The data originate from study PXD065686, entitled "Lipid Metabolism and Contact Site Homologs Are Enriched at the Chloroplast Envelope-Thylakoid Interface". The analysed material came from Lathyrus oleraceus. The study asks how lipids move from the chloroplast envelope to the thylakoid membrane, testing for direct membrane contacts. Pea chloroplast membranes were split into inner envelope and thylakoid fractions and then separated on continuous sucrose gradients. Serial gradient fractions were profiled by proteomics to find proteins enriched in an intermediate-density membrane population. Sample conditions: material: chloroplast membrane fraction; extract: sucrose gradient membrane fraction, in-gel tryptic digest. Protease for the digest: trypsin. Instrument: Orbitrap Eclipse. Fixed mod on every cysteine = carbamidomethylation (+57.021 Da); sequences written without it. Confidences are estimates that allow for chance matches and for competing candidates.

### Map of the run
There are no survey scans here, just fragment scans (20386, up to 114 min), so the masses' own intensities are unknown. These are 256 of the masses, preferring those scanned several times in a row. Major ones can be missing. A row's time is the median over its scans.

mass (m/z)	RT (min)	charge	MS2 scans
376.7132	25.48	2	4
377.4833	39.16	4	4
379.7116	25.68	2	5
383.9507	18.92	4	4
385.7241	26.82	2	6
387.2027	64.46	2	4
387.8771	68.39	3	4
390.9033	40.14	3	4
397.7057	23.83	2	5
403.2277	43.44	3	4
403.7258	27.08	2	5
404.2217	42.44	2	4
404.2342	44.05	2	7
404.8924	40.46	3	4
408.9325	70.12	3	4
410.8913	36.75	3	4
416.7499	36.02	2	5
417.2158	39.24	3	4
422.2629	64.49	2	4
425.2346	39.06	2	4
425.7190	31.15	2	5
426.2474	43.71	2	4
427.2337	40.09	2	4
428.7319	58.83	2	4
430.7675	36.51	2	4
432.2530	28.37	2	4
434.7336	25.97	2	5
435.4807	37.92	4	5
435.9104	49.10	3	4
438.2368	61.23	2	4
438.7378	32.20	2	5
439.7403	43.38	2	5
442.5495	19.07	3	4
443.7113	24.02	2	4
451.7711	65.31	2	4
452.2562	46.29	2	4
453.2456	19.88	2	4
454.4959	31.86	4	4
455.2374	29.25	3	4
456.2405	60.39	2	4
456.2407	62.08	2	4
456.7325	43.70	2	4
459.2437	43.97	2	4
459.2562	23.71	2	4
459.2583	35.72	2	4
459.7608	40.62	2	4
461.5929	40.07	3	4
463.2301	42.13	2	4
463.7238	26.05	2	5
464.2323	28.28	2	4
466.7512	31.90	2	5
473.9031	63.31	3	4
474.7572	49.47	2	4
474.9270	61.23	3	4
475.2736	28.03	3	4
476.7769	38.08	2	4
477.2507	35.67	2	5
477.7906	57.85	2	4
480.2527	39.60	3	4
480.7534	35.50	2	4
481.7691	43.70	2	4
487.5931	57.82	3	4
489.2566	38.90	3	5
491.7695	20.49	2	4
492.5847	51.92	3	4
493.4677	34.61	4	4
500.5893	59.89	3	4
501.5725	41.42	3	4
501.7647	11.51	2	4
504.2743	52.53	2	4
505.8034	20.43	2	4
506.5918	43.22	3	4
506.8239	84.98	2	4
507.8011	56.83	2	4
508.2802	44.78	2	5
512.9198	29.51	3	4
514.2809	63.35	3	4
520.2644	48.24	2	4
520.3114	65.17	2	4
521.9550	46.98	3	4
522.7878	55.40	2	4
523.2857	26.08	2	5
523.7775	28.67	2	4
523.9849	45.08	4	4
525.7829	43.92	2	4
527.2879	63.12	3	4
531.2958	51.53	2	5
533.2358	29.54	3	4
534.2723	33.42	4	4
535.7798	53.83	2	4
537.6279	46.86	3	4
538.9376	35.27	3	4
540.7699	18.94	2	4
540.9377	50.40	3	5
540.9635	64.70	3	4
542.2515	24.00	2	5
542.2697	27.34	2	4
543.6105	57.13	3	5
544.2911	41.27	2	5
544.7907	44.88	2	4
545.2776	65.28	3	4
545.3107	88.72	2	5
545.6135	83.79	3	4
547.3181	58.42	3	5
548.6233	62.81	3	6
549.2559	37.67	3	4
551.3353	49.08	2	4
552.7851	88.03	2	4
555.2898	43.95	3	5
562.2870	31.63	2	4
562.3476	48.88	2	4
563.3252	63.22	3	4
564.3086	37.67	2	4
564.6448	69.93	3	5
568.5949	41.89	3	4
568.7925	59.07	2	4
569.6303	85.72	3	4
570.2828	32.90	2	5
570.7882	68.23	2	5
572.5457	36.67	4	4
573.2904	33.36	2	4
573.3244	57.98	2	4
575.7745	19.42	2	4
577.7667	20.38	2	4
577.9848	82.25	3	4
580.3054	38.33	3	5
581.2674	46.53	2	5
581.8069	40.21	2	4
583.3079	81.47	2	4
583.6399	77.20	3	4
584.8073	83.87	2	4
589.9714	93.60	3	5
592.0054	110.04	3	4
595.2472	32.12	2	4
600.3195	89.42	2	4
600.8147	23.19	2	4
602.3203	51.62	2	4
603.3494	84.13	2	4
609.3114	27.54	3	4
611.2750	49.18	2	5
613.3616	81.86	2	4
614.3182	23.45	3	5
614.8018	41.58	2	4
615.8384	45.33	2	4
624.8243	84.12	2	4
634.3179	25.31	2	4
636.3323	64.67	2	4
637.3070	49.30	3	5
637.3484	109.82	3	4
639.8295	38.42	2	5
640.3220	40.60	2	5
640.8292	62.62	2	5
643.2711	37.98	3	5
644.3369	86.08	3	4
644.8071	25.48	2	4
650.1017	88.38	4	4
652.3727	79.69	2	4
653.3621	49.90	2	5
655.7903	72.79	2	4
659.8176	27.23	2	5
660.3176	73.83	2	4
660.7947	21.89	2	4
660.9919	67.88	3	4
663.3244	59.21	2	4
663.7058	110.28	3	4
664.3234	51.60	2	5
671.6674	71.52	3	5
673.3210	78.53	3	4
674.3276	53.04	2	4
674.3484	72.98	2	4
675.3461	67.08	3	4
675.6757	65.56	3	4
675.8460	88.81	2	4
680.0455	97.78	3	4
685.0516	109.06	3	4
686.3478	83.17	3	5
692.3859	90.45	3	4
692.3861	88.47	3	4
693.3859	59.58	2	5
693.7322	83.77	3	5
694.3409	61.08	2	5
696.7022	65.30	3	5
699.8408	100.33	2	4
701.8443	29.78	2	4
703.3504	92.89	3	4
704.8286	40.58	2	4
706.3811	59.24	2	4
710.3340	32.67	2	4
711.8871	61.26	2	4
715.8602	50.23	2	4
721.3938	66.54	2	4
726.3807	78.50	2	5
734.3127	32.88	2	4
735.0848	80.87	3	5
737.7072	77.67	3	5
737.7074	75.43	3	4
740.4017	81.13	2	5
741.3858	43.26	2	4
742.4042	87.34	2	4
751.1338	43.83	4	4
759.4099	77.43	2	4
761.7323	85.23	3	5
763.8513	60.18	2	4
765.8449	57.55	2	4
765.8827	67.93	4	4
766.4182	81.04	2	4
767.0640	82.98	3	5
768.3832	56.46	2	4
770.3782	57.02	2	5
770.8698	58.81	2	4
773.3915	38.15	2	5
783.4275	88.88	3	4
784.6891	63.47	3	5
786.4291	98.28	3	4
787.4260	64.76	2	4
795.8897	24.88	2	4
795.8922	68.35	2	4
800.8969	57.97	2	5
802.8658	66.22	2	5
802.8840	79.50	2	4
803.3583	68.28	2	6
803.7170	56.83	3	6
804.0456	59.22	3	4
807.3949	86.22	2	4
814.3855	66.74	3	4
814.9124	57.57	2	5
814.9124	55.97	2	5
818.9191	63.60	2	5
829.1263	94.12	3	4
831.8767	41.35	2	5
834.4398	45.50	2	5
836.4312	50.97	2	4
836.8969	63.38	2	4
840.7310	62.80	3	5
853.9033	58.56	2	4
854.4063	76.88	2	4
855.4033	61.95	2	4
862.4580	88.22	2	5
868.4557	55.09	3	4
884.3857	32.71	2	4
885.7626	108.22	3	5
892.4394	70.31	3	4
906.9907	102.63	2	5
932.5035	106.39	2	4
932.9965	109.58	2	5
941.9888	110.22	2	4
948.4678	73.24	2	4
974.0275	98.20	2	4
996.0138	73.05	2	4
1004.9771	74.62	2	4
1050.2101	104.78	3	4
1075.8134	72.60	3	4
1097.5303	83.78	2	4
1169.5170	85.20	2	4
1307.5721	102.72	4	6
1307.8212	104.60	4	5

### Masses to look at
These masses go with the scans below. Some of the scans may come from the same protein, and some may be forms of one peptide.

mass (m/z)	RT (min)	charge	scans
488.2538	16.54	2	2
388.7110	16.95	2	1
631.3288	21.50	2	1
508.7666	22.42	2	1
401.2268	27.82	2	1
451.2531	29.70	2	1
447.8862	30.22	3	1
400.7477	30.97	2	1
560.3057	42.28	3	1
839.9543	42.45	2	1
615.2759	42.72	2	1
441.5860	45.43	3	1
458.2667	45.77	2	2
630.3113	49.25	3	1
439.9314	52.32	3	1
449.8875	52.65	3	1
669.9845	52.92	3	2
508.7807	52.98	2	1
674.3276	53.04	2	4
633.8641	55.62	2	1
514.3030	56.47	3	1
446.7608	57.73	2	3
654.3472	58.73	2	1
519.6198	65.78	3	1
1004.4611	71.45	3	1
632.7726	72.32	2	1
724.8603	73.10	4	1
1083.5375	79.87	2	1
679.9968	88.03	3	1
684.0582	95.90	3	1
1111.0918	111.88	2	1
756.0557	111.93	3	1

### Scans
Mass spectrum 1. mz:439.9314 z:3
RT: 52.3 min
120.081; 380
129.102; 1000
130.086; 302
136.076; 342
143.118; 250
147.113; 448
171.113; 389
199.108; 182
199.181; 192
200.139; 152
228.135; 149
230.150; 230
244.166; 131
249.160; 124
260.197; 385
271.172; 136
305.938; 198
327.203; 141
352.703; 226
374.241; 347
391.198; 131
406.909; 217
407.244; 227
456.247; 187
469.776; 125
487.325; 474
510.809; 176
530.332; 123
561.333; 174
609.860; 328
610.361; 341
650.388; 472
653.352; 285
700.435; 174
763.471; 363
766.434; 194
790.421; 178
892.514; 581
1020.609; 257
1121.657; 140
Assignments: 147.113 [y1 +K]; 260.197 [y2 +L]; 374.241 [y3 +N]; 487.325 [y4 +L]; 244.166 [y4++]; 650.388 [y5 +Y]; 763.471 [y6 +L]; 892.514 [y7 +E]; 1020.609 [y8 +K]; 510.809 [y8++]; 1121.657 [y9 +T]; 561.333 [y9++]; 609.860 [y10++ +P]; 406.909 [y10+++]; 129.102 [y1-H2O]; 130.086 [y1-NH3]; 171.113 [PT-CO internal]; 199.108 [PT internal]; 200.139 [LN-CO internal]; 228.135 [LN internal]; 230.150 [TK internal]; 327.203 [PTK internal]; 391.198 [YLN internal]; 456.247 [PTKE internal]; 136.076 [immonium Y]; 407.244 [y10+++ isotope]; 610.361 [y10++ isotope]
Leading candidate: VPTKELYLNLK
Certainty: 0.99
Protein: Protein TIC 55, chloroplastic (TIC55, O49931)

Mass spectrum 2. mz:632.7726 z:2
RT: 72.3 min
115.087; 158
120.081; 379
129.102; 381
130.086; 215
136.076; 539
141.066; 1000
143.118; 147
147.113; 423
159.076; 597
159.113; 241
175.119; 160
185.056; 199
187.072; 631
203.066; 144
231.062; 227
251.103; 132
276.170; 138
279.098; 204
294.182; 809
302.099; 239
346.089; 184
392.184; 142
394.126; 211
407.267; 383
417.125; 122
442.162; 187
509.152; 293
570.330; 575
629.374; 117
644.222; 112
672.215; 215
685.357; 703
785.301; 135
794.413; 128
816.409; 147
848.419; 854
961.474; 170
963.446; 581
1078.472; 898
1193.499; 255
Assignments: 147.113 [y1 +K]; 294.182 [y2 +F]; 407.267 [y3 +L]; 570.330 [y4 +Y]; 685.357 [y5 +D]; 848.419 [y6 +Y]; 963.446 [y7 +D]; 1078.472 [y8 +D]; 1193.499 [y9 +D]; 187.072 [b2 +AD]; 302.099 [b3 +D]; 417.125 [b4 +D]; 129.102 [y1-H2O]; 130.086 [y1-NH3]; 276.170 [y2-H2O]; 159.076 [a2]; 203.066 [DD-CO internal]; 231.062 [DD internal]; 251.103 [DY-CO internal]; 279.098 [DY internal]; 346.089 [DDD internal]; 392.184 [DYL internal]; 394.126 [DDY internal]; 442.162 [YDY internal]; 509.152 [DDDY internal]; 120.081 [immonium F]; 136.076 [immonium Y]
Leading candidate: ADDDYDYLFK
Certainty: 0.99
Protein: a variant or close relative of GTP-binding protein (KIW84_057058, Q08151)

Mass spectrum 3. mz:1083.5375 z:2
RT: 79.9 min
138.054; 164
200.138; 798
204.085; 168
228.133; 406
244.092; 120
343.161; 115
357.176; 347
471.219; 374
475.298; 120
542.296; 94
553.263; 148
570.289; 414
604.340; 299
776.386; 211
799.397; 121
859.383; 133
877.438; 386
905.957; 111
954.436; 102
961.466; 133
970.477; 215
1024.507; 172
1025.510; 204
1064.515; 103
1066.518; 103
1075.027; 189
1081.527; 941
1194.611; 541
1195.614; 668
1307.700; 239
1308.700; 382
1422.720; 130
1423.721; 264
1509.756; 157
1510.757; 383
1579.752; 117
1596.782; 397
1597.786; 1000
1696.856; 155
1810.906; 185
Assignments: 475.298 [y4]; 604.340 [y5 +E]; 776.386 [y7 +GD]; 877.438 [y8 +T]; 1024.507 [y9 +F]; 1081.527 [y10 +G]; 1194.611 [y11 +L]; 1307.700 [y12 +I]; 1422.720 [y13 +D]; 1509.756 [y14 +S]; 1596.782 [y15 +S]; 228.133 [b2 +NI]; 357.176 [b3 +E]; 471.219 [b4 +N]; 570.289 [b5 +V]; 859.383 [b8 +SSD]; 1579.752 [y15-NH3]; 961.466 [y18-NH3++]; 553.263 [b5-NH3]; 200.138 [a2]; 542.296 [a5]; 1075.027 [precursor-NH3++]; 244.092 [EN internal]; 343.161 [ENV internal]; 1025.510 [y9 isotope]; 1195.614 [y11 isotope]; 1308.700 [y12 isotope]
Leading candidate: NIENVSSDILGFTGDEATRK
Certainty: 0.99
Protein: Protein TRIGALACTOSYLDIACYLGLYCEROL 2 (KIW84_055277, A0A9D4WXR6)

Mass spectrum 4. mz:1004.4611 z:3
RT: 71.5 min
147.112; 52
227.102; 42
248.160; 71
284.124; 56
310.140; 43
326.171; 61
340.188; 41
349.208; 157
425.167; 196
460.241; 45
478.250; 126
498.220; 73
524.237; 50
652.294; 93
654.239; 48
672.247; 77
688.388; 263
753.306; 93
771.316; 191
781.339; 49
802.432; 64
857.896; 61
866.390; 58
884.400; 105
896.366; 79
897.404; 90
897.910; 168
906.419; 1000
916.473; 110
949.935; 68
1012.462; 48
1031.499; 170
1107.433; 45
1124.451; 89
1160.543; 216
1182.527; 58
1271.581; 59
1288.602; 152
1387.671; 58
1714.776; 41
Assignments: 147.112 [y1 +K]; 248.160 [y2 +T]; 349.208 [y3 +T]; 478.250 [y4 +E]; 688.388 [y6 +PI]; 802.432 [y7 +N]; 916.473 [y8 +N]; 1031.499 [y9 +D]; 1160.543 [y10 +E]; 1288.602 [y11 +Q]; 1387.671 [y12 +V]; 1714.776 [y15 +PDD]; 857.896 [y15++]; 906.419 [y16++ +P]; 949.935 [y17++ +S]; 672.247 [b7]; 771.316 [b8 +V]; 884.400 [b9 +I]; 1012.462 [b10 +Q]; 460.241 [y4-H2O]; 1271.581 [y11-NH3]; 897.910 [y16-NH3++]; 654.239 [b7-H2O]; 753.306 [b8-H2O]; 866.390 [b9-H2O]; 1182.527 [b12-H2O]; 227.102 [PE internal]; 284.124 [GPE internal]; 310.140 [PPD internal]; 326.171 [PEV internal]; 340.188 [PIE internal]; 425.167 [PPDD internal]; 524.237 [PPDDV internal]; 652.294 [PPDDVQ internal]
Leading candidate: DSADGPEVIQTSPPDDVQEDNNPIETTK
Certainty: 0.99
Protein: Rab-GAP TBC domain-containing protein (KIW84_061009, A0A9D5A639)

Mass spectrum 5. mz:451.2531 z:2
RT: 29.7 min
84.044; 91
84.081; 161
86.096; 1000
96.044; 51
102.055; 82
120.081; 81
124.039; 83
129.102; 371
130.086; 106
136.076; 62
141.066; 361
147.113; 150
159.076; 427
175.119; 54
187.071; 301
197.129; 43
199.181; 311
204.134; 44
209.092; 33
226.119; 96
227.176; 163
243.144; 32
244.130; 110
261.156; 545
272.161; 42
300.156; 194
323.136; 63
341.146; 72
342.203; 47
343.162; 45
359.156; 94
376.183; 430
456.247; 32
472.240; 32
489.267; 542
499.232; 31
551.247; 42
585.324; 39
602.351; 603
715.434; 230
Assignments: 147.113 [y1 +K]; 261.156 [y2 +N]; 376.183 [y3 +D]; 489.267 [y4 +I]; 602.351 [y5 +L]; 715.434 [y6 +I]; 187.071 [b2 +GE]; 300.156 [b3 +I]; 129.102 [y1-H2O]; 130.086 [y1-NH3]; 243.144 [y2-H2O]; 244.130 [y2-NH3]; 359.156 [y3-NH3]; 472.240 [y4-NH3]; 585.324 [y5-NH3]; 159.076 [a2]; 272.161 [a3]; 199.181 [IL-CO internal]; 227.176 [IL internal]; 342.203 [LID internal]; 343.162 [IDN internal]; 456.247 [LIDN internal]; 84.044 [immonium E-H2O]; 84.081 [immonium K-NH3]; 86.096 [immonium L/I]; 102.055 [immonium E]
Leading candidate: GEILIDNK
Certainty: 0.99
Protein: NTF2-like domain-containing protein (KIW84_064664, A0A9D4WEY6)

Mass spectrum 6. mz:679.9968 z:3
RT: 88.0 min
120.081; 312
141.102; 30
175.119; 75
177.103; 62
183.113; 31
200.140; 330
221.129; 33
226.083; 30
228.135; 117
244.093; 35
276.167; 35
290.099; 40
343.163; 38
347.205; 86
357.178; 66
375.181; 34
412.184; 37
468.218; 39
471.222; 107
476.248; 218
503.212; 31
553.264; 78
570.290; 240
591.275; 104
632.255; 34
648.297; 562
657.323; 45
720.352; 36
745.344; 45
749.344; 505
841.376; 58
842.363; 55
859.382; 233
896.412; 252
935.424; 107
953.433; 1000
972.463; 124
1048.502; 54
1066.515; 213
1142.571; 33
Relative to scan 3, this peptide measures about 128.09 Da lighter. The peaks in common include that scan's b2, b3, b4, b5 and b8. Moved by the same mass: that scan's y4 to 347.205 (y3 here), y5 to 476.248 (y4 here), y7 to 648.297 (y6 here), y8 to 749.344 (y7 here), y9 to 896.412 (y8 here).
Assignments: 175.119 [y1 +R]; 276.167 [y2 +T]; 347.205 [y3 +A]; 476.248 [y4 +E]; 591.275 [y5 +D]; 648.297 [y6 +G]; 749.344 [y7 +T]; 896.412 [y8 +F]; 953.433 [y9 +G]; 1066.515 [y10 +L]; 228.135 [b2 +NI]; 357.178 [b3 +E]; 471.222 [b4 +N]; 570.290 [b5 +V]; 657.323 [b6 +S]; 859.382 [b8 +SD]; 972.463 [b9 +I]; 1142.571 [b11 +LG]; 935.424 [y9-H2O]; 468.218 [y9-H2O++]; 1048.502 [y10-H2O]; 553.264 [b5-NH3]; 841.376 [b8-H2O]; 842.363 [b8-NH3]; 200.140 [a2]; 226.083 [EN-H2O internal]; 244.093 [EN internal]; 290.099 [SSD internal]; 343.163 [ENV internal]; 120.081 [immonium F]
Leading candidate: NIENVSSDILGFTGDEATR
Certainty: 0.99
Protein: Protein TRIGALACTOSYLDIACYLGLYCEROL 2 (KIW84_055277, A0A9D4WXR6)

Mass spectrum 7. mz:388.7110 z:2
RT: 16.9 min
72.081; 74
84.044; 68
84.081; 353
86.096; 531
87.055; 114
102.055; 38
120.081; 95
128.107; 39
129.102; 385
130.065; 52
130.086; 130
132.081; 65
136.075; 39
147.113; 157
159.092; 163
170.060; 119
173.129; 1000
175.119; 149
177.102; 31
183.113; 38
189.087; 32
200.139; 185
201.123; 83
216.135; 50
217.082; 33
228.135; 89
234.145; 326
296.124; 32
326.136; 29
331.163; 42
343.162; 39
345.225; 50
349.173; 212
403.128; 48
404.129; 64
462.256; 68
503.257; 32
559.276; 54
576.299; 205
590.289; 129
Assignments: 147.113 [y1 +K]; 234.145 [y2 +S]; 349.173 [y3 +D]; 462.256 [y4 +I]; 576.299 [y5 +N]; 201.123 [b2 +SL]; 129.102 [y1-H2O]; 130.086 [y1-NH3]; 216.135 [y2-H2O]; 331.163 [y3-H2O]; 559.276 [y5-NH3]; 183.113 [b2-H2O]; 173.129 [a2]; 200.139 [LN-CO internal]; 228.135 [LN internal]; 343.162 [NID internal]; 84.081 [immonium K-NH3]; 86.096 [immonium L/I]; 87.055 [immonium N]
Leading candidate: SLNIDSK
Certainty: 0.99
Protein: GTP-binding protein (KIW84_057058, Q08151)

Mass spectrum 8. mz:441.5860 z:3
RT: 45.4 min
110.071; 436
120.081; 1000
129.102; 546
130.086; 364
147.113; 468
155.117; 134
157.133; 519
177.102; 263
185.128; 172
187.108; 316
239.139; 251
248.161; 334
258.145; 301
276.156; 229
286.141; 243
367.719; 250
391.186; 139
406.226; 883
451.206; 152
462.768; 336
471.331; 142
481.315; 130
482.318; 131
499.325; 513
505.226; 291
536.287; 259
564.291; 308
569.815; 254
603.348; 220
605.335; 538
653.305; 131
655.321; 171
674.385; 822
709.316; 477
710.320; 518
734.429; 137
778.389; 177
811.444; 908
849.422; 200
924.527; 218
Assignments: 811.444 [y7]; 406.226 [y7++]; 924.527 [y8 +L]; 462.768 [y8++]; 110.071 [immonium H]
Leading candidate: EGIVLGHIISER
Certainty: 0.60
Close rivals: none of these (0.40)
Protein: Reverse transcriptase/retrotransposon-derived protein RNase H-like domain-containing protein (KIW84_065926, A0A9D4WI59), if the peptide is right

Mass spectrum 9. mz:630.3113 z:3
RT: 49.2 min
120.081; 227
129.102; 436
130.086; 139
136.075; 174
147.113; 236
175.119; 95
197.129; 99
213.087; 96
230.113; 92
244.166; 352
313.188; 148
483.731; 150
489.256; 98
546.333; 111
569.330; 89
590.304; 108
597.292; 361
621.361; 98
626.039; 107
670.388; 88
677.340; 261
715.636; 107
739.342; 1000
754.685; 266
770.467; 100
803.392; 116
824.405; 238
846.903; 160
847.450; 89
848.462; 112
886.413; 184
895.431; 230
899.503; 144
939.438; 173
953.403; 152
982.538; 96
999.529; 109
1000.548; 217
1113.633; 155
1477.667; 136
Assignments: 175.119 [y1 +R]; 489.256 [y3 +WQ]; 590.304 [y4 +T]; 677.340 [y5 +S]; 824.405 [y6 +F]; 939.438 [y7 +D]; 1477.667 [y12]; 739.342 [y12++]; 803.392 [y13++ +K]; 846.903 [y14++ +S]; 895.431 [y15++ +P]; 597.292 [y15+++]; 197.129 [b2 +VP]; 886.413 [y15-H2O++]; 313.188 [PSK internal]; 120.081 [immonium F]
Leading candidate: VPSKPPTNEDFSTWQR
Certainty: 0.99
Protein: Rab-GAP TBC domain-containing protein (KIW84_061009, A0A9D5A639)

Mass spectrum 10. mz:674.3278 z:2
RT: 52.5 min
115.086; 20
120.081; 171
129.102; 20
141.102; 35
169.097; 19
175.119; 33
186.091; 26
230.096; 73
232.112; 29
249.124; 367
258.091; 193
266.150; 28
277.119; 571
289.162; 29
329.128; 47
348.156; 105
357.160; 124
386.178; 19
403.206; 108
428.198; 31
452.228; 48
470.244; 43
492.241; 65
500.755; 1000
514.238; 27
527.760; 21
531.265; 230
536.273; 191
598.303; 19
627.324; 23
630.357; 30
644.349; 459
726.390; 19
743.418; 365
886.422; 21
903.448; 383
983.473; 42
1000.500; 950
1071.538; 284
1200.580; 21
Assignments: 175.119 [y1 +R]; 289.162 [y2 +N]; 403.206 [y3 +N]; 531.265 [y4 +Q]; 644.349 [y5 +L]; 743.418 [y6 +V]; 903.448 [y7 +C]; 452.228 [y7++]; 1000.500 [y8 +P]; 500.755 [y8++]; 1071.538 [y9 +A]; 536.273 [y9++]; 1200.580 [y10 +E]; 277.119 [b2 +FE]; 348.156 [b3 +A]; 386.178 [y3-NH3]; 514.238 [y4-NH3]; 627.324 [y5-NH3]; 726.390 [y6-NH3]; 886.422 [y7-NH3]; 983.473 [y8-NH3]; 492.241 [y8-NH3++]; 527.760 [y9-NH3++]; 249.124 [a2]; 141.102 [AP-CO internal]; 169.097 [AP internal]; 230.096 [PC-CO internal]; 258.091 [PC internal]; 329.128 [APC internal]; 357.160 [PCV internal]; 428.198 [APCV internal]; 470.244 [PCVL internal]; 598.303 [PCVLQ internal]; 120.081 [immonium F]
Leading candidate: FEAPCVLQNNR
Certainty: 0.99
Protein: Protein TIC 55, chloroplastic (TIC55, O49931)

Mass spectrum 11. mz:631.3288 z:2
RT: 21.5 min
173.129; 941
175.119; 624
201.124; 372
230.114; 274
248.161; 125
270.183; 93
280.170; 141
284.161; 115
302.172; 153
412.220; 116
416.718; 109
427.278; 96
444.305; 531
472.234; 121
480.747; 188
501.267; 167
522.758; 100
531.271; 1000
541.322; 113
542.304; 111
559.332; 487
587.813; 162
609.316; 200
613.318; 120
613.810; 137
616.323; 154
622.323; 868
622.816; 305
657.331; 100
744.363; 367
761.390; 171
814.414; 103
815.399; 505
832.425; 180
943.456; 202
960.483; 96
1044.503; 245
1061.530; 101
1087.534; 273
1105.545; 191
Assignments: 175.119 [y1 +R]; 444.305 [y3 +LR]; 559.332 [y4 +D]; 761.390 [y6 +SD]; 832.425 [y7 +A]; 416.718 [y7++]; 960.483 [y8 +Q]; 480.747 [y8++]; 1061.530 [y9 +T]; 531.271 [y9++]; 587.813 [y10++ +L]; 201.124 [b2 +SL]; 302.172 [b3 +T]; 501.267 [b5 +QA]; 1087.534 [b10]; 427.278 [y3-NH3]; 541.322 [y4-H2O]; 542.304 [y4-NH3]; 657.331 [y5-NH3]; 744.363 [y6-NH3]; 814.414 [y7-H2O]; 815.399 [y7-NH3]; 943.456 [y8-NH3]; 472.234 [y8-NH3++]; 1044.503 [y9-NH3]; 522.758 [y9-NH3++]; 284.161 [b3-H2O]; 412.220 [b4-H2O]; 173.129 [a2]; 622.323 [precursor-H2O++]; 622.816 [precursor-NH3++]; 230.114 [TQ internal]
Leading candidate: SLTQASDDLRR
Certainty: 0.99
Protein: Protein TRIGALACTOSYLDIACYLGLYCEROL 2 (KIW84_055277, A0A9D4WXR6)

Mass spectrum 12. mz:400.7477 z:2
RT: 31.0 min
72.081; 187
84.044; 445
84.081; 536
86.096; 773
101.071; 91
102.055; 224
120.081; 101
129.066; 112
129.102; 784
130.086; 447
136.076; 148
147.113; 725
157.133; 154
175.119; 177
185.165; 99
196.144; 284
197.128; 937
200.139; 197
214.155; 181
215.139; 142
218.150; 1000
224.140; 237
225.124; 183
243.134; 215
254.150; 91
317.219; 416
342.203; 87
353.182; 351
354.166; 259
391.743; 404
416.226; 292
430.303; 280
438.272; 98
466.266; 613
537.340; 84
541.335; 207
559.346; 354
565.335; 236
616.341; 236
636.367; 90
Assignments: 147.113 [y1 +K]; 218.150 [y2 +A]; 317.219 [y3 +V]; 430.303 [y4 +L]; 559.346 [y5 +E]; 129.102 [y1-H2O]; 130.086 [y1-NH3]; 200.139 [y2-H2O]; 541.335 [y5-H2O]; 224.140 [b2-H2O]; 225.124 [b2-NH3]; 353.182 [b3-H2O]; 354.166 [b3-NH3]; 466.266 [b4-H2O]; 565.335 [b5-H2O]; 636.367 [b6-H2O]; 101.071 [a1]; 214.155 [a2]; 391.743 [precursor-H2O++]; 215.139 [LE-CO internal]; 243.134 [LE internal]; 342.203 [ELV internal]; 72.081 [immonium V]; 84.044 [immonium E-H2O]; 84.081 [immonium K-NH3]; 86.096 [immonium L/I]; 102.055 [immonium E]
Leading candidate: QLELVAK
Certainty: 0.99
Protein: Rab-GAP TBC domain-containing protein (KIW84_061009, A0A9D5A639)

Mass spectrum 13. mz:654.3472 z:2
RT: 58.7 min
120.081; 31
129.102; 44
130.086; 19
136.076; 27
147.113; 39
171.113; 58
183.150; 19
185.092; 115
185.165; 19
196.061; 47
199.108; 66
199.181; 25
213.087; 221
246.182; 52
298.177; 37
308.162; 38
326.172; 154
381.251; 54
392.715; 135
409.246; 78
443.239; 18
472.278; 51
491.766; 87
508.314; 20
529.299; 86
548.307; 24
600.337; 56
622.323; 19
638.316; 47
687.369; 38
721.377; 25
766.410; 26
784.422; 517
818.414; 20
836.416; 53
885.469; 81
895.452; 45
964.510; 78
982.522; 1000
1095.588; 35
Assignments: 147.113 [y1 +K]; 472.278 [y4 +PLD]; 529.299 [y5 +G]; 600.337 [y6 +A]; 687.369 [y7 +S]; 784.422 [y8 +P]; 392.715 [y8++]; 885.469 [y9 +T]; 443.239 [y9++]; 982.522 [y10 +P]; 491.766 [y10++]; 548.307 [y11++ +I]; 213.087 [b2 +DP]; 326.172 [b3 +I]; 836.416 [b9]; 129.102 [y1-H2O]; 130.086 [y1-NH3]; 766.410 [y8-H2O]; 964.510 [y10-H2O]; 308.162 [b3-H2O]; 185.092 [a2]; 298.177 [a3]; 171.113 [PT-CO internal]; 199.108 [PT internal]; 409.246 [PIPT internal]
Leading candidate: DPIPTPSAGPLDK
Certainty: 0.99
Protein: Protein TRIGALACTOSYLDIACYLGLYCEROL 2 (KIW84_055277, A0A9D4WXR6)

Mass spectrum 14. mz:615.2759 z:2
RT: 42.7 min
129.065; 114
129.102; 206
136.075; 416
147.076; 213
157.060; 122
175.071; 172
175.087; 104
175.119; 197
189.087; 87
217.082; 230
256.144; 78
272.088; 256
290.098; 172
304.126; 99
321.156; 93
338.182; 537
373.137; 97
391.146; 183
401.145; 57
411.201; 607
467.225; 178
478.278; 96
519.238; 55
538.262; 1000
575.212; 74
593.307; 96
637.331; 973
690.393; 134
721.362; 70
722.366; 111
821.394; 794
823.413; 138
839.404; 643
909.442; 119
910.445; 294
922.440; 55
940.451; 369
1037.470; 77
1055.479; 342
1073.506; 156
Assignments: 175.119 [y1 +R]; 338.182 [y2 +Y]; 467.225 [y3 +E]; 538.262 [y4 +A]; 637.331 [y5 +V]; 839.404 [y6 +W[+15.9949]]; 940.451 [y7 +T]; 1055.479 [y8 +D]; 175.071 [b2 +SS]; 290.098 [b3 +D]; 391.146 [b4 +T]; 321.156 [y2-NH3]; 821.394 [y6-H2O]; 411.201 [y6-H2O++]; 922.440 [y7-H2O]; 1037.470 [y8-H2O]; 519.238 [y8-H2O++]; 157.060 [b2-H2O]; 272.088 [b3-H2O]; 373.137 [b4-H2O]; 575.212 [b5-H2O]; 147.076 [a2]; 189.087 [DT-CO internal]; 217.082 [DT internal]; 136.075 [immonium Y]
Leading candidate: SSDTW[+15.9949]VAEYR
Certainty: 0.90
Protein: Protein TIC 55, chloroplastic (TIC55, O49931)

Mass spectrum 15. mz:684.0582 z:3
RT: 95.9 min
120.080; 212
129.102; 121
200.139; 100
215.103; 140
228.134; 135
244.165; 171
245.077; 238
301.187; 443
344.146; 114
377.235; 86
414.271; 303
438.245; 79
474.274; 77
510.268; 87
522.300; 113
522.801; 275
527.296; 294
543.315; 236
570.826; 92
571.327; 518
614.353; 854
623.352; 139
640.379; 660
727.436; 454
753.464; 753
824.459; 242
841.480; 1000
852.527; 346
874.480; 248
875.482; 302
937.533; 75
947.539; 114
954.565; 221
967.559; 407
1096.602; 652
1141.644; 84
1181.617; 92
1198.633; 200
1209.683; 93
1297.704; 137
Assignments: 244.165 [y2 +PK]; 301.187 [y3 +G]; 414.271 [y4 +I]; 543.315 [y5 +E]; 614.353 [y6 +A]; 727.436 [y7 +L]; 841.480 [y8 +N]; 954.565 [y9 +L]; 1198.633 [y11 +DE]; 1297.704 [y12 +V]; 527.296 [b5]; 640.379 [b6 +L]; 753.464 [b7 +I]; 377.235 [b7++]; 852.527 [b8 +V]; 967.559 [b9 +D]; 1096.602 [b10 +E]; 1209.683 [b11 +L]; 129.102 [y1-H2O]; 824.459 [y8-NH3]; 937.533 [y9-NH3]; 1181.617 [y11-NH3]; 874.480 [y16-H2O++]; 510.268 [b5-NH3]; 623.352 [b6-NH3]; 200.139 [VQ-CO internal]; 215.103 [VD internal]; 228.134 [VQ internal]; 245.077 [DE internal]; 344.146 [VDE internal]
Leading candidate: KGVQNLIVDELNLAEIGPK
Certainty: 0.99
Protein: diaminopimelate epimerase (KIW84_034017, A0A9D4XZ72)

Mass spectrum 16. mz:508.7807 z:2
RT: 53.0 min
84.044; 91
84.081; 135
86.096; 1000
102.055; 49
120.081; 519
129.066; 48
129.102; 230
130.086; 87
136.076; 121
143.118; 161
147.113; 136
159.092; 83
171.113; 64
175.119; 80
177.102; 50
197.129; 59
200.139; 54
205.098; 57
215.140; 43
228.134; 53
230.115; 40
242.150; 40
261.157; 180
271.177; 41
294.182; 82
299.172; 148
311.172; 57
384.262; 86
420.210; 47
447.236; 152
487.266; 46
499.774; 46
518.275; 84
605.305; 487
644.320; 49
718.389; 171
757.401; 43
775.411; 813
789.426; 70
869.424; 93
Assignments: 147.113 [y1 +K]; 261.157 [y2 +N]; 447.236 [y3 +W]; 518.275 [y4 +A]; 605.305 [y5 +S]; 718.389 [y6 +I]; 775.411 [y7 +G]; 129.066 [b2 +AG]; 242.150 [b3 +I]; 299.172 [b4 +G]; 129.102 [y1-H2O]; 130.086 [y1-NH3]; 757.401 [y7-H2O]; 271.177 [a4]; 499.774 [precursor-H2O++]; 143.118 [GI-CO internal]; 171.113 [GI internal]; 228.134 [GIG internal]; 84.081 [immonium K-NH3]; 86.096 [immonium L/I]; 159.092 [immonium W]
Leading candidate: AGIGISAWNK
Certainty: 0.99
Protein: Rab-GAP TBC domain-containing protein (KIW84_061009, A0A9D5A639)

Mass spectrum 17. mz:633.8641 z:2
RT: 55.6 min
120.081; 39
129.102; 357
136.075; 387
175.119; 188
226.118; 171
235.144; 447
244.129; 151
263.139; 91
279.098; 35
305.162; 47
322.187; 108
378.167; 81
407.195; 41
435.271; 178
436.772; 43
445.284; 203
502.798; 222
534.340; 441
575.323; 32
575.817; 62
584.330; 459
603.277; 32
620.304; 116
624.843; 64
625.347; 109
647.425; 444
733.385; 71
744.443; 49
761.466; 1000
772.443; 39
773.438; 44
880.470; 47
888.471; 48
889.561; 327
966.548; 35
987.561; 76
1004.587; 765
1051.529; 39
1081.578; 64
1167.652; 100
Assignments: 175.119 [y1 +R]; 322.187 [y2 +F]; 435.271 [y3 +L]; 534.340 [y4 +V]; 647.425 [y5 +I]; 761.466 [y6 +N]; 889.561 [y7 +K]; 445.284 [y7++]; 1004.587 [y8 +D]; 502.798 [y8++]; 1167.652 [y9 +Y]; 584.330 [y9++]; 263.139 [b2 +VY]; 378.167 [b3 +D]; 620.304 [b5 +KN]; 733.385 [b6 +I]; 305.162 [y2-NH3]; 744.443 [y6-NH3]; 436.772 [y7-NH3++]; 987.561 [y8-NH3]; 575.323 [y9-H2O++]; 575.817 [y9-NH3++]; 603.277 [b5-NH3]; 235.144 [a2]; 625.347 [precursor-NH3++]; 244.129 [DK internal]; 279.098 [YD internal]; 407.195 [YDK internal]; 120.081 [immonium F]; 136.075 [immonium Y]
Leading candidate: VYDKNIVLFR
Certainty: 0.99
Protein: Protein TIC 55, chloroplastic (TIC55, O49931)

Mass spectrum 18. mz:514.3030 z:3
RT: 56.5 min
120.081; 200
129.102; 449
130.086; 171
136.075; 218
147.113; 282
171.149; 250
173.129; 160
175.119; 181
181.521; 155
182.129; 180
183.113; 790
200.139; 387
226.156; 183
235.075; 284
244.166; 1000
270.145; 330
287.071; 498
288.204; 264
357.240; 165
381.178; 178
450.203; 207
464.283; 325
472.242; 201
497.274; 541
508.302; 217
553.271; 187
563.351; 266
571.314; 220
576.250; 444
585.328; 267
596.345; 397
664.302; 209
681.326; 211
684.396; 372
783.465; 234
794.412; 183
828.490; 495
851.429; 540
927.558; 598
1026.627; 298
Assignments: 147.113 [y1 +K]; 244.166 [y2 +P]; 828.490 [y7]; 927.558 [y8 +V]; 464.283 [y8++]; 1026.627 [y9 +V]; 563.351 [y10++ +V]; 129.102 [y1-H2O]; 130.086 [y1-NH3]; 226.156 [y2-H2O]; 497.274 [b5-H2O]; 596.345 [b6-H2O]; 200.139 [a2]; 508.302 [precursor-H2O+++]; 472.242 [DDKI internal]
Leading candidate: QVSTVVVDDKIIPK
Certainty: 0.90
Protein: Zeta toxin domain-containing protein (KIW84_063677, A0A9D4WAH3)
Likely co-fragmented peptide: SM[+15.9949]LNNLGLQNYEK/3 at m/z 513.92, with 235.075 [b2]; 576.250 [b5]; 681.326 [y5]; 794.412 [y6]; 851.429 [y7]

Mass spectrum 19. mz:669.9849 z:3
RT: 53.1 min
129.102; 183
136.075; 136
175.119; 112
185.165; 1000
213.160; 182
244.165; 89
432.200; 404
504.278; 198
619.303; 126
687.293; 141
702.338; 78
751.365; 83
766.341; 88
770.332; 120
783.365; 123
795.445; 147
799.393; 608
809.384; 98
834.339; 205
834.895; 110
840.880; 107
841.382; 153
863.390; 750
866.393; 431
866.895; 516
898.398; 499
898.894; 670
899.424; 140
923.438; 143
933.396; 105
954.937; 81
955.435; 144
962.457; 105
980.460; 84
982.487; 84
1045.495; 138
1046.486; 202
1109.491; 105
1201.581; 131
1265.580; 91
Assignments: 175.119 [y1 +R]; 504.278 [y4 +LSE]; 619.303 [y5 +D]; 766.341 [y6 +M[+15.9949]]; 863.390 [y7 +P]; 432.200 [y7++]; 962.457 [y8 +V]; 1109.491 [y9 +M[+15.9949]]; 1265.580 [y11 +GV]; 783.365 [y14++ +GDK]; 840.880 [y15++ +D]; 898.398 [y16++ +D]; 954.937 [y17++ +I]; 213.160 [b2 +VI]; 1046.486 [b10]; 809.384 [b15++]; 702.338 [y6-CH4SO]; 799.393 [y7-CH4SO]; 1045.495 [y9-CH4SO]; 1201.581 [y11-CH4SO]; 751.365 [y14-CH4SO++]; 866.393 [y16-CH4SO++]; 982.487 [b10-CH4SO]; 185.165 [a2]; 841.382 [y15++ isotope]; 866.895 [y16-CH4SO++ isotope]; 898.894 [y16++ isotope]; 955.435 [y17++ isotope]
Leading candidate: VIDDGDKGVM[+15.9949]VPM[+15.9949]DLSER
Certainty: 0.99
Protein: Zeta toxin domain-containing protein (KIW84_063677, A0A9D4WAH3)

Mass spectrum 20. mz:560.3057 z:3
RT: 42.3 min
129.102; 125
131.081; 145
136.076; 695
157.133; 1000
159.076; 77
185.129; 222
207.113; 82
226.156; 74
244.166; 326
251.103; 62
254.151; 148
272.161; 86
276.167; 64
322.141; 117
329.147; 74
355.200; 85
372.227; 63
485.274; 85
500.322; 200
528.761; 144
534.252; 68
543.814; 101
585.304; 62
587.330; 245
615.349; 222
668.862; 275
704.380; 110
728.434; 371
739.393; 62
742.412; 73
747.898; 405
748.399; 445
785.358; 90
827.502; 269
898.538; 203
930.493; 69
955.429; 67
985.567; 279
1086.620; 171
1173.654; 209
Assignments: 244.166 [y2 +PK]; 372.227 [y3 +Q]; 500.322 [y4 +K]; 615.349 [y5 +D]; 728.434 [y6 +I]; 827.502 [y7 +V]; 898.538 [y8 +A]; 985.567 [y9 +S]; 1086.620 [y10 +T]; 543.814 [y10++]; 1173.654 [y11 +S]; 587.330 [y11++]; 668.862 [y12++ +Y]; 704.380 [y13++ +A]; 747.898 [y14++ +S]; 185.129 [b2 +AL]; 272.161 [b3 +S]; 129.102 [y1-H2O]; 226.156 [y2-H2O]; 355.200 [y3-NH3]; 254.151 [b3-H2O]; 157.133 [a2]; 131.081 [SA-CO internal]; 159.076 [SA internal]; 251.103 [YS internal]; 322.141 [SAY internal]; 485.274 [IDKQ internal]; 136.076 [immonium Y]; 748.399 [y14++ isotope]
Leading candidate: ALSAYSTSAVIDKQPK
Certainty: 0.99
Protein: LOW protein: ammonium transporter 1-like protein (KIW84_063833, A0A9D4WAY2)

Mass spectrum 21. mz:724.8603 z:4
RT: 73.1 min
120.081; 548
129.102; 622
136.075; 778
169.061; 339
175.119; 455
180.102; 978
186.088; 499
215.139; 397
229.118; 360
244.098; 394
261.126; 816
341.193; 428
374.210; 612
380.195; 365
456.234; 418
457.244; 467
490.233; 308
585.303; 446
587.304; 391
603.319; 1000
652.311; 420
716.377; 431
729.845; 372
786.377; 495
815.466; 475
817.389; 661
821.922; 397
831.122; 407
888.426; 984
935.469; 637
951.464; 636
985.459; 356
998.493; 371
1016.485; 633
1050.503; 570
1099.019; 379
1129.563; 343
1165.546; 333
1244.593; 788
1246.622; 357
Assignments: 341.193 [y3 +HGK]; 587.304 [y5 +VM[+15.9949]]; 817.389 [y7 +TE]; 888.426 [y8 +A]; 1016.485 [y9 +Q]; 1129.563 [y10 +I]; 1244.593 [y11 +D]; 729.845 [y13++ +DV]; 786.377 [y14++ +I]; 821.922 [y15++ +A]; 1050.503 [y21++]; 1099.019 [y22++ +P]; 261.126 [b2 +IM[+15.9949]]; 374.210 [b3 +I]; 603.319 [b5 +TQ]; 129.102 [y1-H2O]; 457.244 [b4-H2O]; 585.303 [b5-H2O]; 186.088 [GQ internal]; 215.139 [IT internal]; 229.118 [ID internal]; 380.195 [QPPG internal]; 490.233 [M[+15.9949]ITQ internal]
Leading candidate: IM[+15.9949]ITQPPGGASGQAIDVDIQATEVM[+15.9949]HGK
Certainty: 0.99
Protein: ATP-dependent Clp protease proteolytic subunit (KIW84_024125, A0A9D4YKP0)

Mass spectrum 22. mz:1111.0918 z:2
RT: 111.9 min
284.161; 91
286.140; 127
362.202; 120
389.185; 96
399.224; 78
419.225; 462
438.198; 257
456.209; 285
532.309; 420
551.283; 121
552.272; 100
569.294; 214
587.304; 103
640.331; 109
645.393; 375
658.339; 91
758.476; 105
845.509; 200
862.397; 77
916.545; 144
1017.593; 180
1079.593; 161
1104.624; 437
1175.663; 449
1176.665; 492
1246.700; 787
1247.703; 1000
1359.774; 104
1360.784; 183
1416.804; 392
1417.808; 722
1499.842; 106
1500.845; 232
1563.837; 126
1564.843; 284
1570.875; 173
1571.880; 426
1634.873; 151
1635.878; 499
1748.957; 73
Assignments: 362.202 [y4]; 419.225 [y5 +G]; 532.309 [y6 +L]; 645.393 [y7 +I]; 758.476 [y8 +I]; 845.509 [y9 +S]; 916.545 [y10 +A]; 1017.593 [y11 +T]; 1104.624 [y12 +S]; 1175.663 [y13 +A]; 1246.700 [y14 +A]; 1359.774 [y15 +I]; 1416.804 [y16 +G]; 1563.837 [y17 +M[+15.9949]]; 1634.873 [y18 +A]; 286.140 [b3 +ADV]; 587.304 [b6 +STI]; 658.339 [b7 +A]; 862.397 [b9 +M[+15.9949]G]; 1499.842 [y17-CH4SO]; 1570.875 [y18-CH4SO]; 456.209 [b5-H2O]; 569.294 [b6-H2O]; 640.331 [b7-H2O]; 389.185 [IAM[+15.9949]G internal]; 1176.665 [y13 isotope]; 1247.703 [y14 isotope]
Leading candidate: ADVSTIAM[+15.9949]GIAASTASIILGGGTK
Certainty: 0.99
Protein: ATP-dependent Clp protease proteolytic subunit (KIW84_024125, A0A9D4YKP0)

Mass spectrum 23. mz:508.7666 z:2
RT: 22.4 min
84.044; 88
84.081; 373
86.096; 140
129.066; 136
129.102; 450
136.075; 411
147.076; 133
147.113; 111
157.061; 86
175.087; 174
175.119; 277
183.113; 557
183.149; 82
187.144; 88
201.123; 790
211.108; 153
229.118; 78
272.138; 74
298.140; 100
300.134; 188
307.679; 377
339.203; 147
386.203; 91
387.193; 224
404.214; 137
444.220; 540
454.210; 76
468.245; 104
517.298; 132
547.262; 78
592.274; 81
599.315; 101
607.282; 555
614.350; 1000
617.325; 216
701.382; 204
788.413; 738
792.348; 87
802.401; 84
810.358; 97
Assignments: 147.113 [y1 +K]; 404.214 [y3 +QE]; 517.298 [y4 +L]; 614.350 [y5 +P]; 307.679 [y5++]; 701.382 [y6 +S]; 788.413 [y7 +S]; 229.118 [b2 +EV]; 129.102 [y1-H2O]; 386.203 [y3-H2O]; 211.108 [b2-H2O]; 298.140 [b3-H2O]; 201.123 [a2]; 339.203 [PLQ internal]; 468.245 [PLQE internal]; 84.044 [immonium E-H2O]; 84.081 [immonium K-NH3]; 86.096 [immonium L/I]
Leading candidate: EVSSPLQEK
Certainty: 0.99
Protein: Rab-GAP TBC domain-containing protein (KIW84_061009, A0A9D5A639)

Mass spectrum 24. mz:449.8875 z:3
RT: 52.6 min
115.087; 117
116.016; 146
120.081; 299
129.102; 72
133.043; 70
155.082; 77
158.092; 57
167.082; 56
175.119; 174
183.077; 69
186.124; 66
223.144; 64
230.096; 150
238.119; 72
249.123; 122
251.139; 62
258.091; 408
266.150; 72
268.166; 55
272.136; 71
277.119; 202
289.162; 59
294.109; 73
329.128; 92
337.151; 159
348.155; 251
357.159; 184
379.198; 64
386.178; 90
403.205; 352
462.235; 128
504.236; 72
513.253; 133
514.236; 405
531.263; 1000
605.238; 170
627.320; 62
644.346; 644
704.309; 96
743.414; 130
The same neutral mass as scan 10, at another charge and at about the same time. Recurring here: scan 10's b2, b3, y1, y2, y3, y4, y5 and y6.
Assignments: 175.119 [y1 +R]; 289.162 [y2 +N]; 403.205 [y3 +N]; 531.263 [y4 +Q]; 644.346 [y5 +L]; 743.414 [y6 +V]; 277.119 [b2 +FE]; 348.155 [b3 +A]; 605.238 [b5 +PC]; 704.309 [b6 +V]; 158.092 [y1-NH3]; 272.136 [y2-NH3]; 386.178 [y3-NH3]; 513.253 [y4-H2O]; 514.236 [y4-NH3]; 627.320 [y5-NH3]; 249.123 [a2]; 230.096 [PC-CO internal]; 258.091 [PC internal]; 329.128 [APC internal]; 357.159 [PCV internal]; 120.081 [immonium F]; 133.043 [immonium C(cam)]
Leading candidate: FEAPCVLQNNR
Certainty: 0.99
Protein: Protein TIC 55, chloroplastic (TIC55, O49931)

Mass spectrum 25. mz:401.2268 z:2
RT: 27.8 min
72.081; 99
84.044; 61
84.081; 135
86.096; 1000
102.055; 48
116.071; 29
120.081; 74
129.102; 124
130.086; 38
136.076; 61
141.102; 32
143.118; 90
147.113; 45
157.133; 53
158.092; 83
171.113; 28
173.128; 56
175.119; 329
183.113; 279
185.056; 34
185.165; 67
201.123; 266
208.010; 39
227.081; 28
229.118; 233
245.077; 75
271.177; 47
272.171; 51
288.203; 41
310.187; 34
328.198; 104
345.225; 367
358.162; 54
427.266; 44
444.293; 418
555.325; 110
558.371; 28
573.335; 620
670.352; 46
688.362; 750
Assignments: 175.119 [y1 +R]; 288.203 [y2 +I]; 345.225 [y3 +G]; 444.293 [y4 +V]; 573.335 [y5 +E]; 688.362 [y6 +D]; 229.118 [b2 +LD]; 358.162 [b3 +E]; 158.092 [y1-NH3]; 271.177 [y2-NH3]; 328.198 [y3-NH3]; 427.266 [y4-NH3]; 555.325 [y5-H2O]; 670.352 [y6-H2O]; 201.123 [a2]; 143.118 [GI-CO internal]; 171.113 [GI internal]; 245.077 [DE internal]; 72.081 [immonium V]; 84.044 [immonium E-H2O]; 86.096 [immonium L/I]; 102.055 [immonium E]
Leading candidate: LDEVGIR
Certainty: 0.99
Protein: Rab-GAP TBC domain-containing protein (KIW84_061009, A0A9D5A639)

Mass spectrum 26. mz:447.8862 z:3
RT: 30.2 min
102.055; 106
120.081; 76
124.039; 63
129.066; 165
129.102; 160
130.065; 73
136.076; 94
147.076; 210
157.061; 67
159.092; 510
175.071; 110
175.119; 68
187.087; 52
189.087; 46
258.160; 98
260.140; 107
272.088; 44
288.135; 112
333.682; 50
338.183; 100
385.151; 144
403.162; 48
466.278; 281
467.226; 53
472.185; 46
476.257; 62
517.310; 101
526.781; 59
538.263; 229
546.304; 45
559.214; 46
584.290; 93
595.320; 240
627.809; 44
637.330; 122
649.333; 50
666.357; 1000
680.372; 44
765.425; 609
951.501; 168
Assignments: 466.278 [y3 +YRK]; 595.320 [y4 +E]; 666.357 [y5 +A]; 333.682 [y5++]; 765.425 [y6 +V]; 951.501 [y7 +W]; 476.257 [y7++]; 526.781 [y8++ +T]; 584.290 [y9++ +D]; 627.809 [y10++ +S]; 175.071 [b2 +SS]; 129.102 [y1-H2O]; 649.333 [y5-NH3]; 157.061 [b2-H2O]; 272.088 [b3-H2O]; 559.214 [b5-H2O]; 147.076 [a2]; 260.140 [TW-CO internal]; 288.135 [TW internal]; 385.151 [DTW-H2O internal]; 403.162 [DTW internal]; 102.055 [immonium E]; 136.076 [immonium Y]; 159.092 [immonium W]
Leading candidate: SSDTWVAEYRK
Certainty: 0.99
Protein: Protein TIC 55, chloroplastic (TIC55, O49931)

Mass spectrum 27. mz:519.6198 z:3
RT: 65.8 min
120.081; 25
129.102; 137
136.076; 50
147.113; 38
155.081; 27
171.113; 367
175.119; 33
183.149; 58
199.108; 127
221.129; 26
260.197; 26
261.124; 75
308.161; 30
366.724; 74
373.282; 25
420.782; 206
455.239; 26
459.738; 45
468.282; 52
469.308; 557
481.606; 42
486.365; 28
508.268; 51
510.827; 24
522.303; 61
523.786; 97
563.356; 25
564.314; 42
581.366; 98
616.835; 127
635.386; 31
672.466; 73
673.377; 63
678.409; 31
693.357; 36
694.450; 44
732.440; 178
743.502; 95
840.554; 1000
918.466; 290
Assignments: 175.119 [y1 +R]; 564.314 [y4 +FLE]; 693.357 [y5 +E]; 918.466 [y7 +PQ]; 459.738 [y7++]; 523.786 [y8++ +K]; 616.835 [y10++ +SV]; 673.377 [y11++ +L]; 481.606 [y12+++ +P]; 308.161 [b3-NH3]; 120.081 [immonium F]
Leading candidate: NPLSVKPQEFLER
Certainty: 0.99
Protein: Protein CHLORORESPIRATORY REDUCTION 6 (KIW84_071343, A0A9D4ZVR4)
Likely co-fragmented peptide: TPPASVLLLK/2 at m/z 519.83, with 147.113 [y1]; 199.108 [b2]; 260.197 [y2]; 373.282 [y3]; 486.365 [y4]; 672.466 [y6]; 743.502 [y7]; 840.554 [y8]

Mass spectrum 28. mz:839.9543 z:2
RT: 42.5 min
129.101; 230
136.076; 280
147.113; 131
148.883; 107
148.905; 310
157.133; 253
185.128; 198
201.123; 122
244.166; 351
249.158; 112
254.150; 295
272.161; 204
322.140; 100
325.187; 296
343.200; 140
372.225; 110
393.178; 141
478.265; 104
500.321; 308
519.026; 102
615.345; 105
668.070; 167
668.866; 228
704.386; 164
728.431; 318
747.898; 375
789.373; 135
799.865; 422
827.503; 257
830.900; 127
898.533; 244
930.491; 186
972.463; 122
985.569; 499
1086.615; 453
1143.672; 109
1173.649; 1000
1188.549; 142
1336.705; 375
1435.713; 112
Same neutral mass as scan 20, in a different charge state and at about the same time. Shared peaks include that scan's y7, y8, y9, y10, y11, y12++, y13++ and y14++.
Assignments: 147.113 [y1 +K]; 244.166 [y2 +P]; 372.225 [y3 +Q]; 500.321 [y4 +K]; 615.345 [y5 +D]; 728.431 [y6 +I]; 827.503 [y7 +V]; 898.533 [y8 +A]; 985.569 [y9 +S]; 1086.615 [y10 +T]; 1173.649 [y11 +S]; 1336.705 [y12 +Y]; 668.866 [y12++]; 704.386 [y13++ +A]; 747.898 [y14++ +S]; 185.128 [b2 +AL]; 272.161 [b3 +S]; 343.200 [b4 +A]; 129.101 [y1-H2O]; 254.150 [b3-H2O]; 325.187 [b4-H2O]; 157.133 [a2]; 201.123 [LS internal]; 322.140 [SAY internal]; 136.076 [immonium Y]
Leading candidate: ALSAYSTSAVIDKQPK
Certainty: 0.99
Protein: LOW protein: ammonium transporter 1-like protein (KIW84_063833, A0A9D4WAY2)

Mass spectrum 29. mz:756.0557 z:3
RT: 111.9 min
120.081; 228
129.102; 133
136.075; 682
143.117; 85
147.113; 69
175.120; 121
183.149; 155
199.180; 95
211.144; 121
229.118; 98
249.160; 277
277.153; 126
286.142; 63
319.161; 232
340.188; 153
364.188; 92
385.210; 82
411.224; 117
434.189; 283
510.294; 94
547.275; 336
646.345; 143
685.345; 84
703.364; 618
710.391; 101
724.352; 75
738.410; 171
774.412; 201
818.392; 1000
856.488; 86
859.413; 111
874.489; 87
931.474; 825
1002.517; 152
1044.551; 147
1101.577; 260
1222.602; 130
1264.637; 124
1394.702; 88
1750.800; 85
Assignments: 147.113 [y1 +K]; 319.161 [y3 +GD]; 434.189 [y4 +D]; 547.275 [y5 +I]; 646.345 [y6 +V]; 818.392 [y8 +DG]; 931.474 [y9 +I]; 1044.551 [y10 +I]; 1101.577 [y11 +G]; 1264.637 [y12 +Y]; 277.153 [b2 +YL]; 364.188 [b3 +S]; 703.364 [b6 +PIE]; 774.412 [b7 +A]; 1002.517 [b9 +VE]; 1222.602 [b11 +YG]; 129.102 [y1-H2O]; 685.345 [b6-H2O]; 249.160 [a2]; 183.149 [PI-CO internal]; 211.144 [PI internal]; 229.118 [VE internal]; 286.142 [IDG internal]; 340.188 [PIE internal]; 385.210 [IDGV internal]; 411.224 [PIEA internal]; 510.294 [PIEAV internal]; 136.075 [immonium Y]
Leading candidate: YLSPIEAVEYGIIDGVIDGDK
Certainty: 0.99
Protein: ATP-dependent Clp protease proteolytic subunit (KIW84_024125, A0A9D4YKP0)

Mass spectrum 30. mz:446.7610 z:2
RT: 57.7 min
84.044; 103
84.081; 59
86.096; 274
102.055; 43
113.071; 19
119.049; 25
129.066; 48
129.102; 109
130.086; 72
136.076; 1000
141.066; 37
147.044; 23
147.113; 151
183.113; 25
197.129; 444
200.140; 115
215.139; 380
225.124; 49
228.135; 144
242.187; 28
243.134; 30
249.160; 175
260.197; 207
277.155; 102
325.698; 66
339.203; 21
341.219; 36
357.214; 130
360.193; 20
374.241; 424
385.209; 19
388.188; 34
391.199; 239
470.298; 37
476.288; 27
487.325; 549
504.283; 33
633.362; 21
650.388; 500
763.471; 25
Compared with scan 1, the neutral mass is about 425.26 Da lighter. Shared peaks include scan 1's y1, y2, y3, y4, y5 and y6.
Assignments: 147.113 [y1 +K]; 260.197 [y2 +L]; 374.241 [y3 +N]; 487.325 [y4 +L]; 650.388 [y5 +Y]; 325.698 [y5++]; 763.471 [y6 +L]; 243.134 [b2 +EL]; 129.102 [y1-H2O]; 130.086 [y1-NH3]; 242.187 [y2-H2O]; 357.214 [y3-NH3]; 470.298 [y4-NH3]; 633.362 [y5-NH3]; 225.124 [b2-H2O]; 388.188 [b3-H2O]; 102.055 [a1]; 215.139 [a2]; 200.140 [LN-CO internal]; 228.135 [LN internal]; 249.160 [LY-CO internal]; 277.155 [LY internal]; 341.219 [LNL internal]; 391.199 [YLN internal]; 504.283 [LYLN internal]; 84.044 [immonium E-H2O]; 84.081 [immonium K-NH3]; 86.096 [immonium L/I]; 136.076 [immonium Y]
Leading candidate: ELYLNLK
Certainty: 0.99
Protein: Protein TIC 55, chloroplastic (TIC55, O49931)

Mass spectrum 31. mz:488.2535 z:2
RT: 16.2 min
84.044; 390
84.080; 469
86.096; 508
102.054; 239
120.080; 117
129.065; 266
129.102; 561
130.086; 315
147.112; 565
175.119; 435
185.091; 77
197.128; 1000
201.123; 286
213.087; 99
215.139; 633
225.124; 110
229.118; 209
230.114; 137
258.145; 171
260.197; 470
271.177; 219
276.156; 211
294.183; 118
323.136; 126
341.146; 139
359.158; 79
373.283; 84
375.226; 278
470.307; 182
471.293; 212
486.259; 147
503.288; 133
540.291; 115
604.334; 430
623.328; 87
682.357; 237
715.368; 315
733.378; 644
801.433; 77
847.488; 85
Assignments: 147.112 [y1 +K]; 276.156 [y2 +E]; 375.226 [y3 +V]; 503.288 [y4 +Q]; 604.334 [y5 +T]; 733.378 [y6 +E]; 129.102 [y1-H2O]; 130.086 [y1-NH3]; 258.145 [y2-H2O]; 486.259 [y4-NH3]; 715.368 [y6-H2O]; 225.124 [b2-H2O]; 682.357 [b6-H2O]; 102.054 [a1]; 215.139 [a2]; 201.123 [VE-CO internal]; 229.118 [VE internal]; 230.114 [TQ internal]; 341.146 [ETQ-H2O internal]; 359.158 [ETQ internal]; 84.044 [immonium E-H2O]; 84.080 [immonium K-NH3]; 86.096 [immonium L/I]
Leading candidate: EIETQVEK
Certainty: 0.99
Protein: Serine aminopeptidase S33 domain-containing protein (KIW84_022485, A0A9D4YAK5)

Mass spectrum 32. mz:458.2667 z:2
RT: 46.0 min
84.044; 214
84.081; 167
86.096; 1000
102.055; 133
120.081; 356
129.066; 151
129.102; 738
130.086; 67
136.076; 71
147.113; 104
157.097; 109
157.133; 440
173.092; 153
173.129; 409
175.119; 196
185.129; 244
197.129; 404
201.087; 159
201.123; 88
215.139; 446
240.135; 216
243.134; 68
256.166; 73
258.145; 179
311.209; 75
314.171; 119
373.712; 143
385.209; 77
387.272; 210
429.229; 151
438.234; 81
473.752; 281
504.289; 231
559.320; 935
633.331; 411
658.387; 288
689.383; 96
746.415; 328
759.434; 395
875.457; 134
Assignments: 175.119 [y1 +R]; 387.272 [y3 +VI]; 559.320 [y5 +GD]; 658.387 [y6 +V]; 759.434 [y7 +T]; 157.097 [b2 +GV]; 258.145 [b3 +T]; 240.135 [b3-H2O]; 129.102 [a2]; 173.129 [VT-CO internal]; 201.123 [VT internal]; 385.209 [GDVI internal]; 86.096 [immonium L/I]
Leading candidate: GVTVGDVIR
Certainty: 0.99
Protein: Protein TRIGALACTOSYLDIACYLGLYCEROL 2 (KIW84_055277, A0A9D4WXR6)

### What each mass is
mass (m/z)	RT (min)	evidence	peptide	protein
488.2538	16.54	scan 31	EIETQVEK	Serine aminopeptidase S33 domain-containing protein (A0A9D4YAK5)
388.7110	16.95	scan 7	SLNIDSK	GTP-binding protein (Q08151)
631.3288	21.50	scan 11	SLTQASDDLRR	Protein TRIGALACTOSYLDIACYLGLYCEROL 2 (A0A9D4WXR6)
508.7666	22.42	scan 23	EVSSPLQEK	Rab-GAP TBC domain-containing protein (A0A9D5A639)
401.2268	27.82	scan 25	LDEVGIR	Rab-GAP TBC domain-containing protein (A0A9D5A639)
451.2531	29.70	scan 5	GEILIDNK	NTF2-like domain-containing protein (A0A9D4WEY6)
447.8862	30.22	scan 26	SSDTWVAEYRK	TIC55
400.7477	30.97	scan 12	QLELVAK	Rab-GAP TBC domain-containing protein (A0A9D5A639)
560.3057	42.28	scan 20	ALSAYSTSAVIDKQPK	LOW protein: ammonium transporter 1-like protein (A0A9D4WAY2)
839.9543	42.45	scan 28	ALSAYSTSAVIDKQPK	LOW protein: ammonium transporter 1-like protein (A0A9D4WAY2)
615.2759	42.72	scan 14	SSDTW[+15.9949]VAEYR	TIC55
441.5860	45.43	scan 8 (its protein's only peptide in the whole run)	EGIVLGHIISER (uncertain)	Reverse transcriptase/retrotransposon-derived protein RNase H-like domain-containing protein (A0A9D4WI59), if the peptide is right (rests on one peptide)
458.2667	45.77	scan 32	GVTVGDVIR	Protein TRIGALACTOSYLDIACYLGLYCEROL 2 (A0A9D4WXR6)
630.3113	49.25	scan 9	VPSKPPTNEDFSTWQR	Rab-GAP TBC domain-containing protein (A0A9D5A639)
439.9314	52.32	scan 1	VPTKELYLNLK	TIC55
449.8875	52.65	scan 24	FEAPCVLQNNR	TIC55
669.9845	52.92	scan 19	VIDDGDKGVM[+15.9949]VPM[+15.9949]DLSER	Zeta toxin domain-containing protein (A0A9D4WAH3)
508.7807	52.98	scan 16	AGIGISAWNK	Rab-GAP TBC domain-containing protein (A0A9D5A639)
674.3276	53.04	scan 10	FEAPCVLQNNR	TIC55
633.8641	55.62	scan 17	VYDKNIVLFR	TIC55
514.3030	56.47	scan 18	QVSTVVVDDKIIPK	Zeta toxin domain-containing protein (A0A9D4WAH3)
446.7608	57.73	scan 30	ELYLNLK	TIC55
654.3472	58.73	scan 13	DPIPTPSAGPLDK	Protein TRIGALACTOSYLDIACYLGLYCEROL 2 (A0A9D4WXR6)
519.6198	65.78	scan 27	NPLSVKPQEFLER	Protein CHLORORESPIRATORY REDUCTION 6 (A0A9D4ZVR4)
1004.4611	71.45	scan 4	DSADGPEVIQTSPPDDVQEDNNPIETTK	Rab-GAP TBC domain-containing protein (A0A9D5A639)
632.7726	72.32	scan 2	ADDDYDYLFK	a variant or close relative of GTP-binding protein (Q08151)
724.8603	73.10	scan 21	IM[+15.9949]ITQPPGGASGQAIDVDIQATEVM[+15.9949]HGK	ATP-dependent Clp protease proteolytic subunit (A0A9D4YKP0)
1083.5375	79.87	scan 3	NIENVSSDILGFTGDEATRK	Protein TRIGALACTOSYLDIACYLGLYCEROL 2 (A0A9D4WXR6)
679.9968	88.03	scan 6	NIENVSSDILGFTGDEATR	Protein TRIGALACTOSYLDIACYLGLYCEROL 2 (A0A9D4WXR6)
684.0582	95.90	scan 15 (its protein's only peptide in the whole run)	KGVQNLIVDELNLAEIGPK	diaminopimelate epimerase (A0A9D4XZ72) (rests on one peptide)
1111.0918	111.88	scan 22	ADVSTIAM[+15.9949]GIAASTASIILGGGTK	ATP-dependent Clp protease proteolytic subunit (A0A9D4YKP0)
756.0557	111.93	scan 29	YLSPIEAVEYGIIDGVIDGDK	ATP-dependent Clp protease proteolytic subunit (A0A9D4YKP0)

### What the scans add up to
- Scans 1, 10, 14, 17, 24, 26 and 30: 6 peptides of Protein TIC 55, chloroplastic (TIC55, O49931). These scans cover residues 122-131, 307-317 and 393-414 of its 553 residues.
- Scans 2 and 7: 2 peptides of GTP-binding protein (KIW84_057058, Q08151) or of its close relatives.
- Scans 3, 6, 11, 13 and 32: 5 peptides of Protein TRIGALACTOSYLDIACYLGLYCEROL 2 (KIW84_055277, A0A9D4WXR6). These scans cover residues 136-144, 190-202, 297-307 and 334-353 of its 366 residues.
- Scans 4, 9, 12, 16, 23 and 25: 6 peptides of Rab-GAP TBC domain-containing protein (KIW84_061009, A0A9D5A639). These scans cover residues 259-286, 343-367, 475-481, 483-489 and 546-555 of its 625 residues.
- Scans 18 and 19: 2 peptides of Zeta toxin domain-containing protein (KIW84_063677, A0A9D4WAH3). These scans cover residues 35-48 and 189-206 of its 515 residues.
- Scans 21, 22 and 29: 3 peptides of ATP-dependent Clp protease proteolytic subunit (KIW84_024125, A0A9D4YKP0). These scans cover residues 155-178, 189-216 and 243-263 of its 297 residues.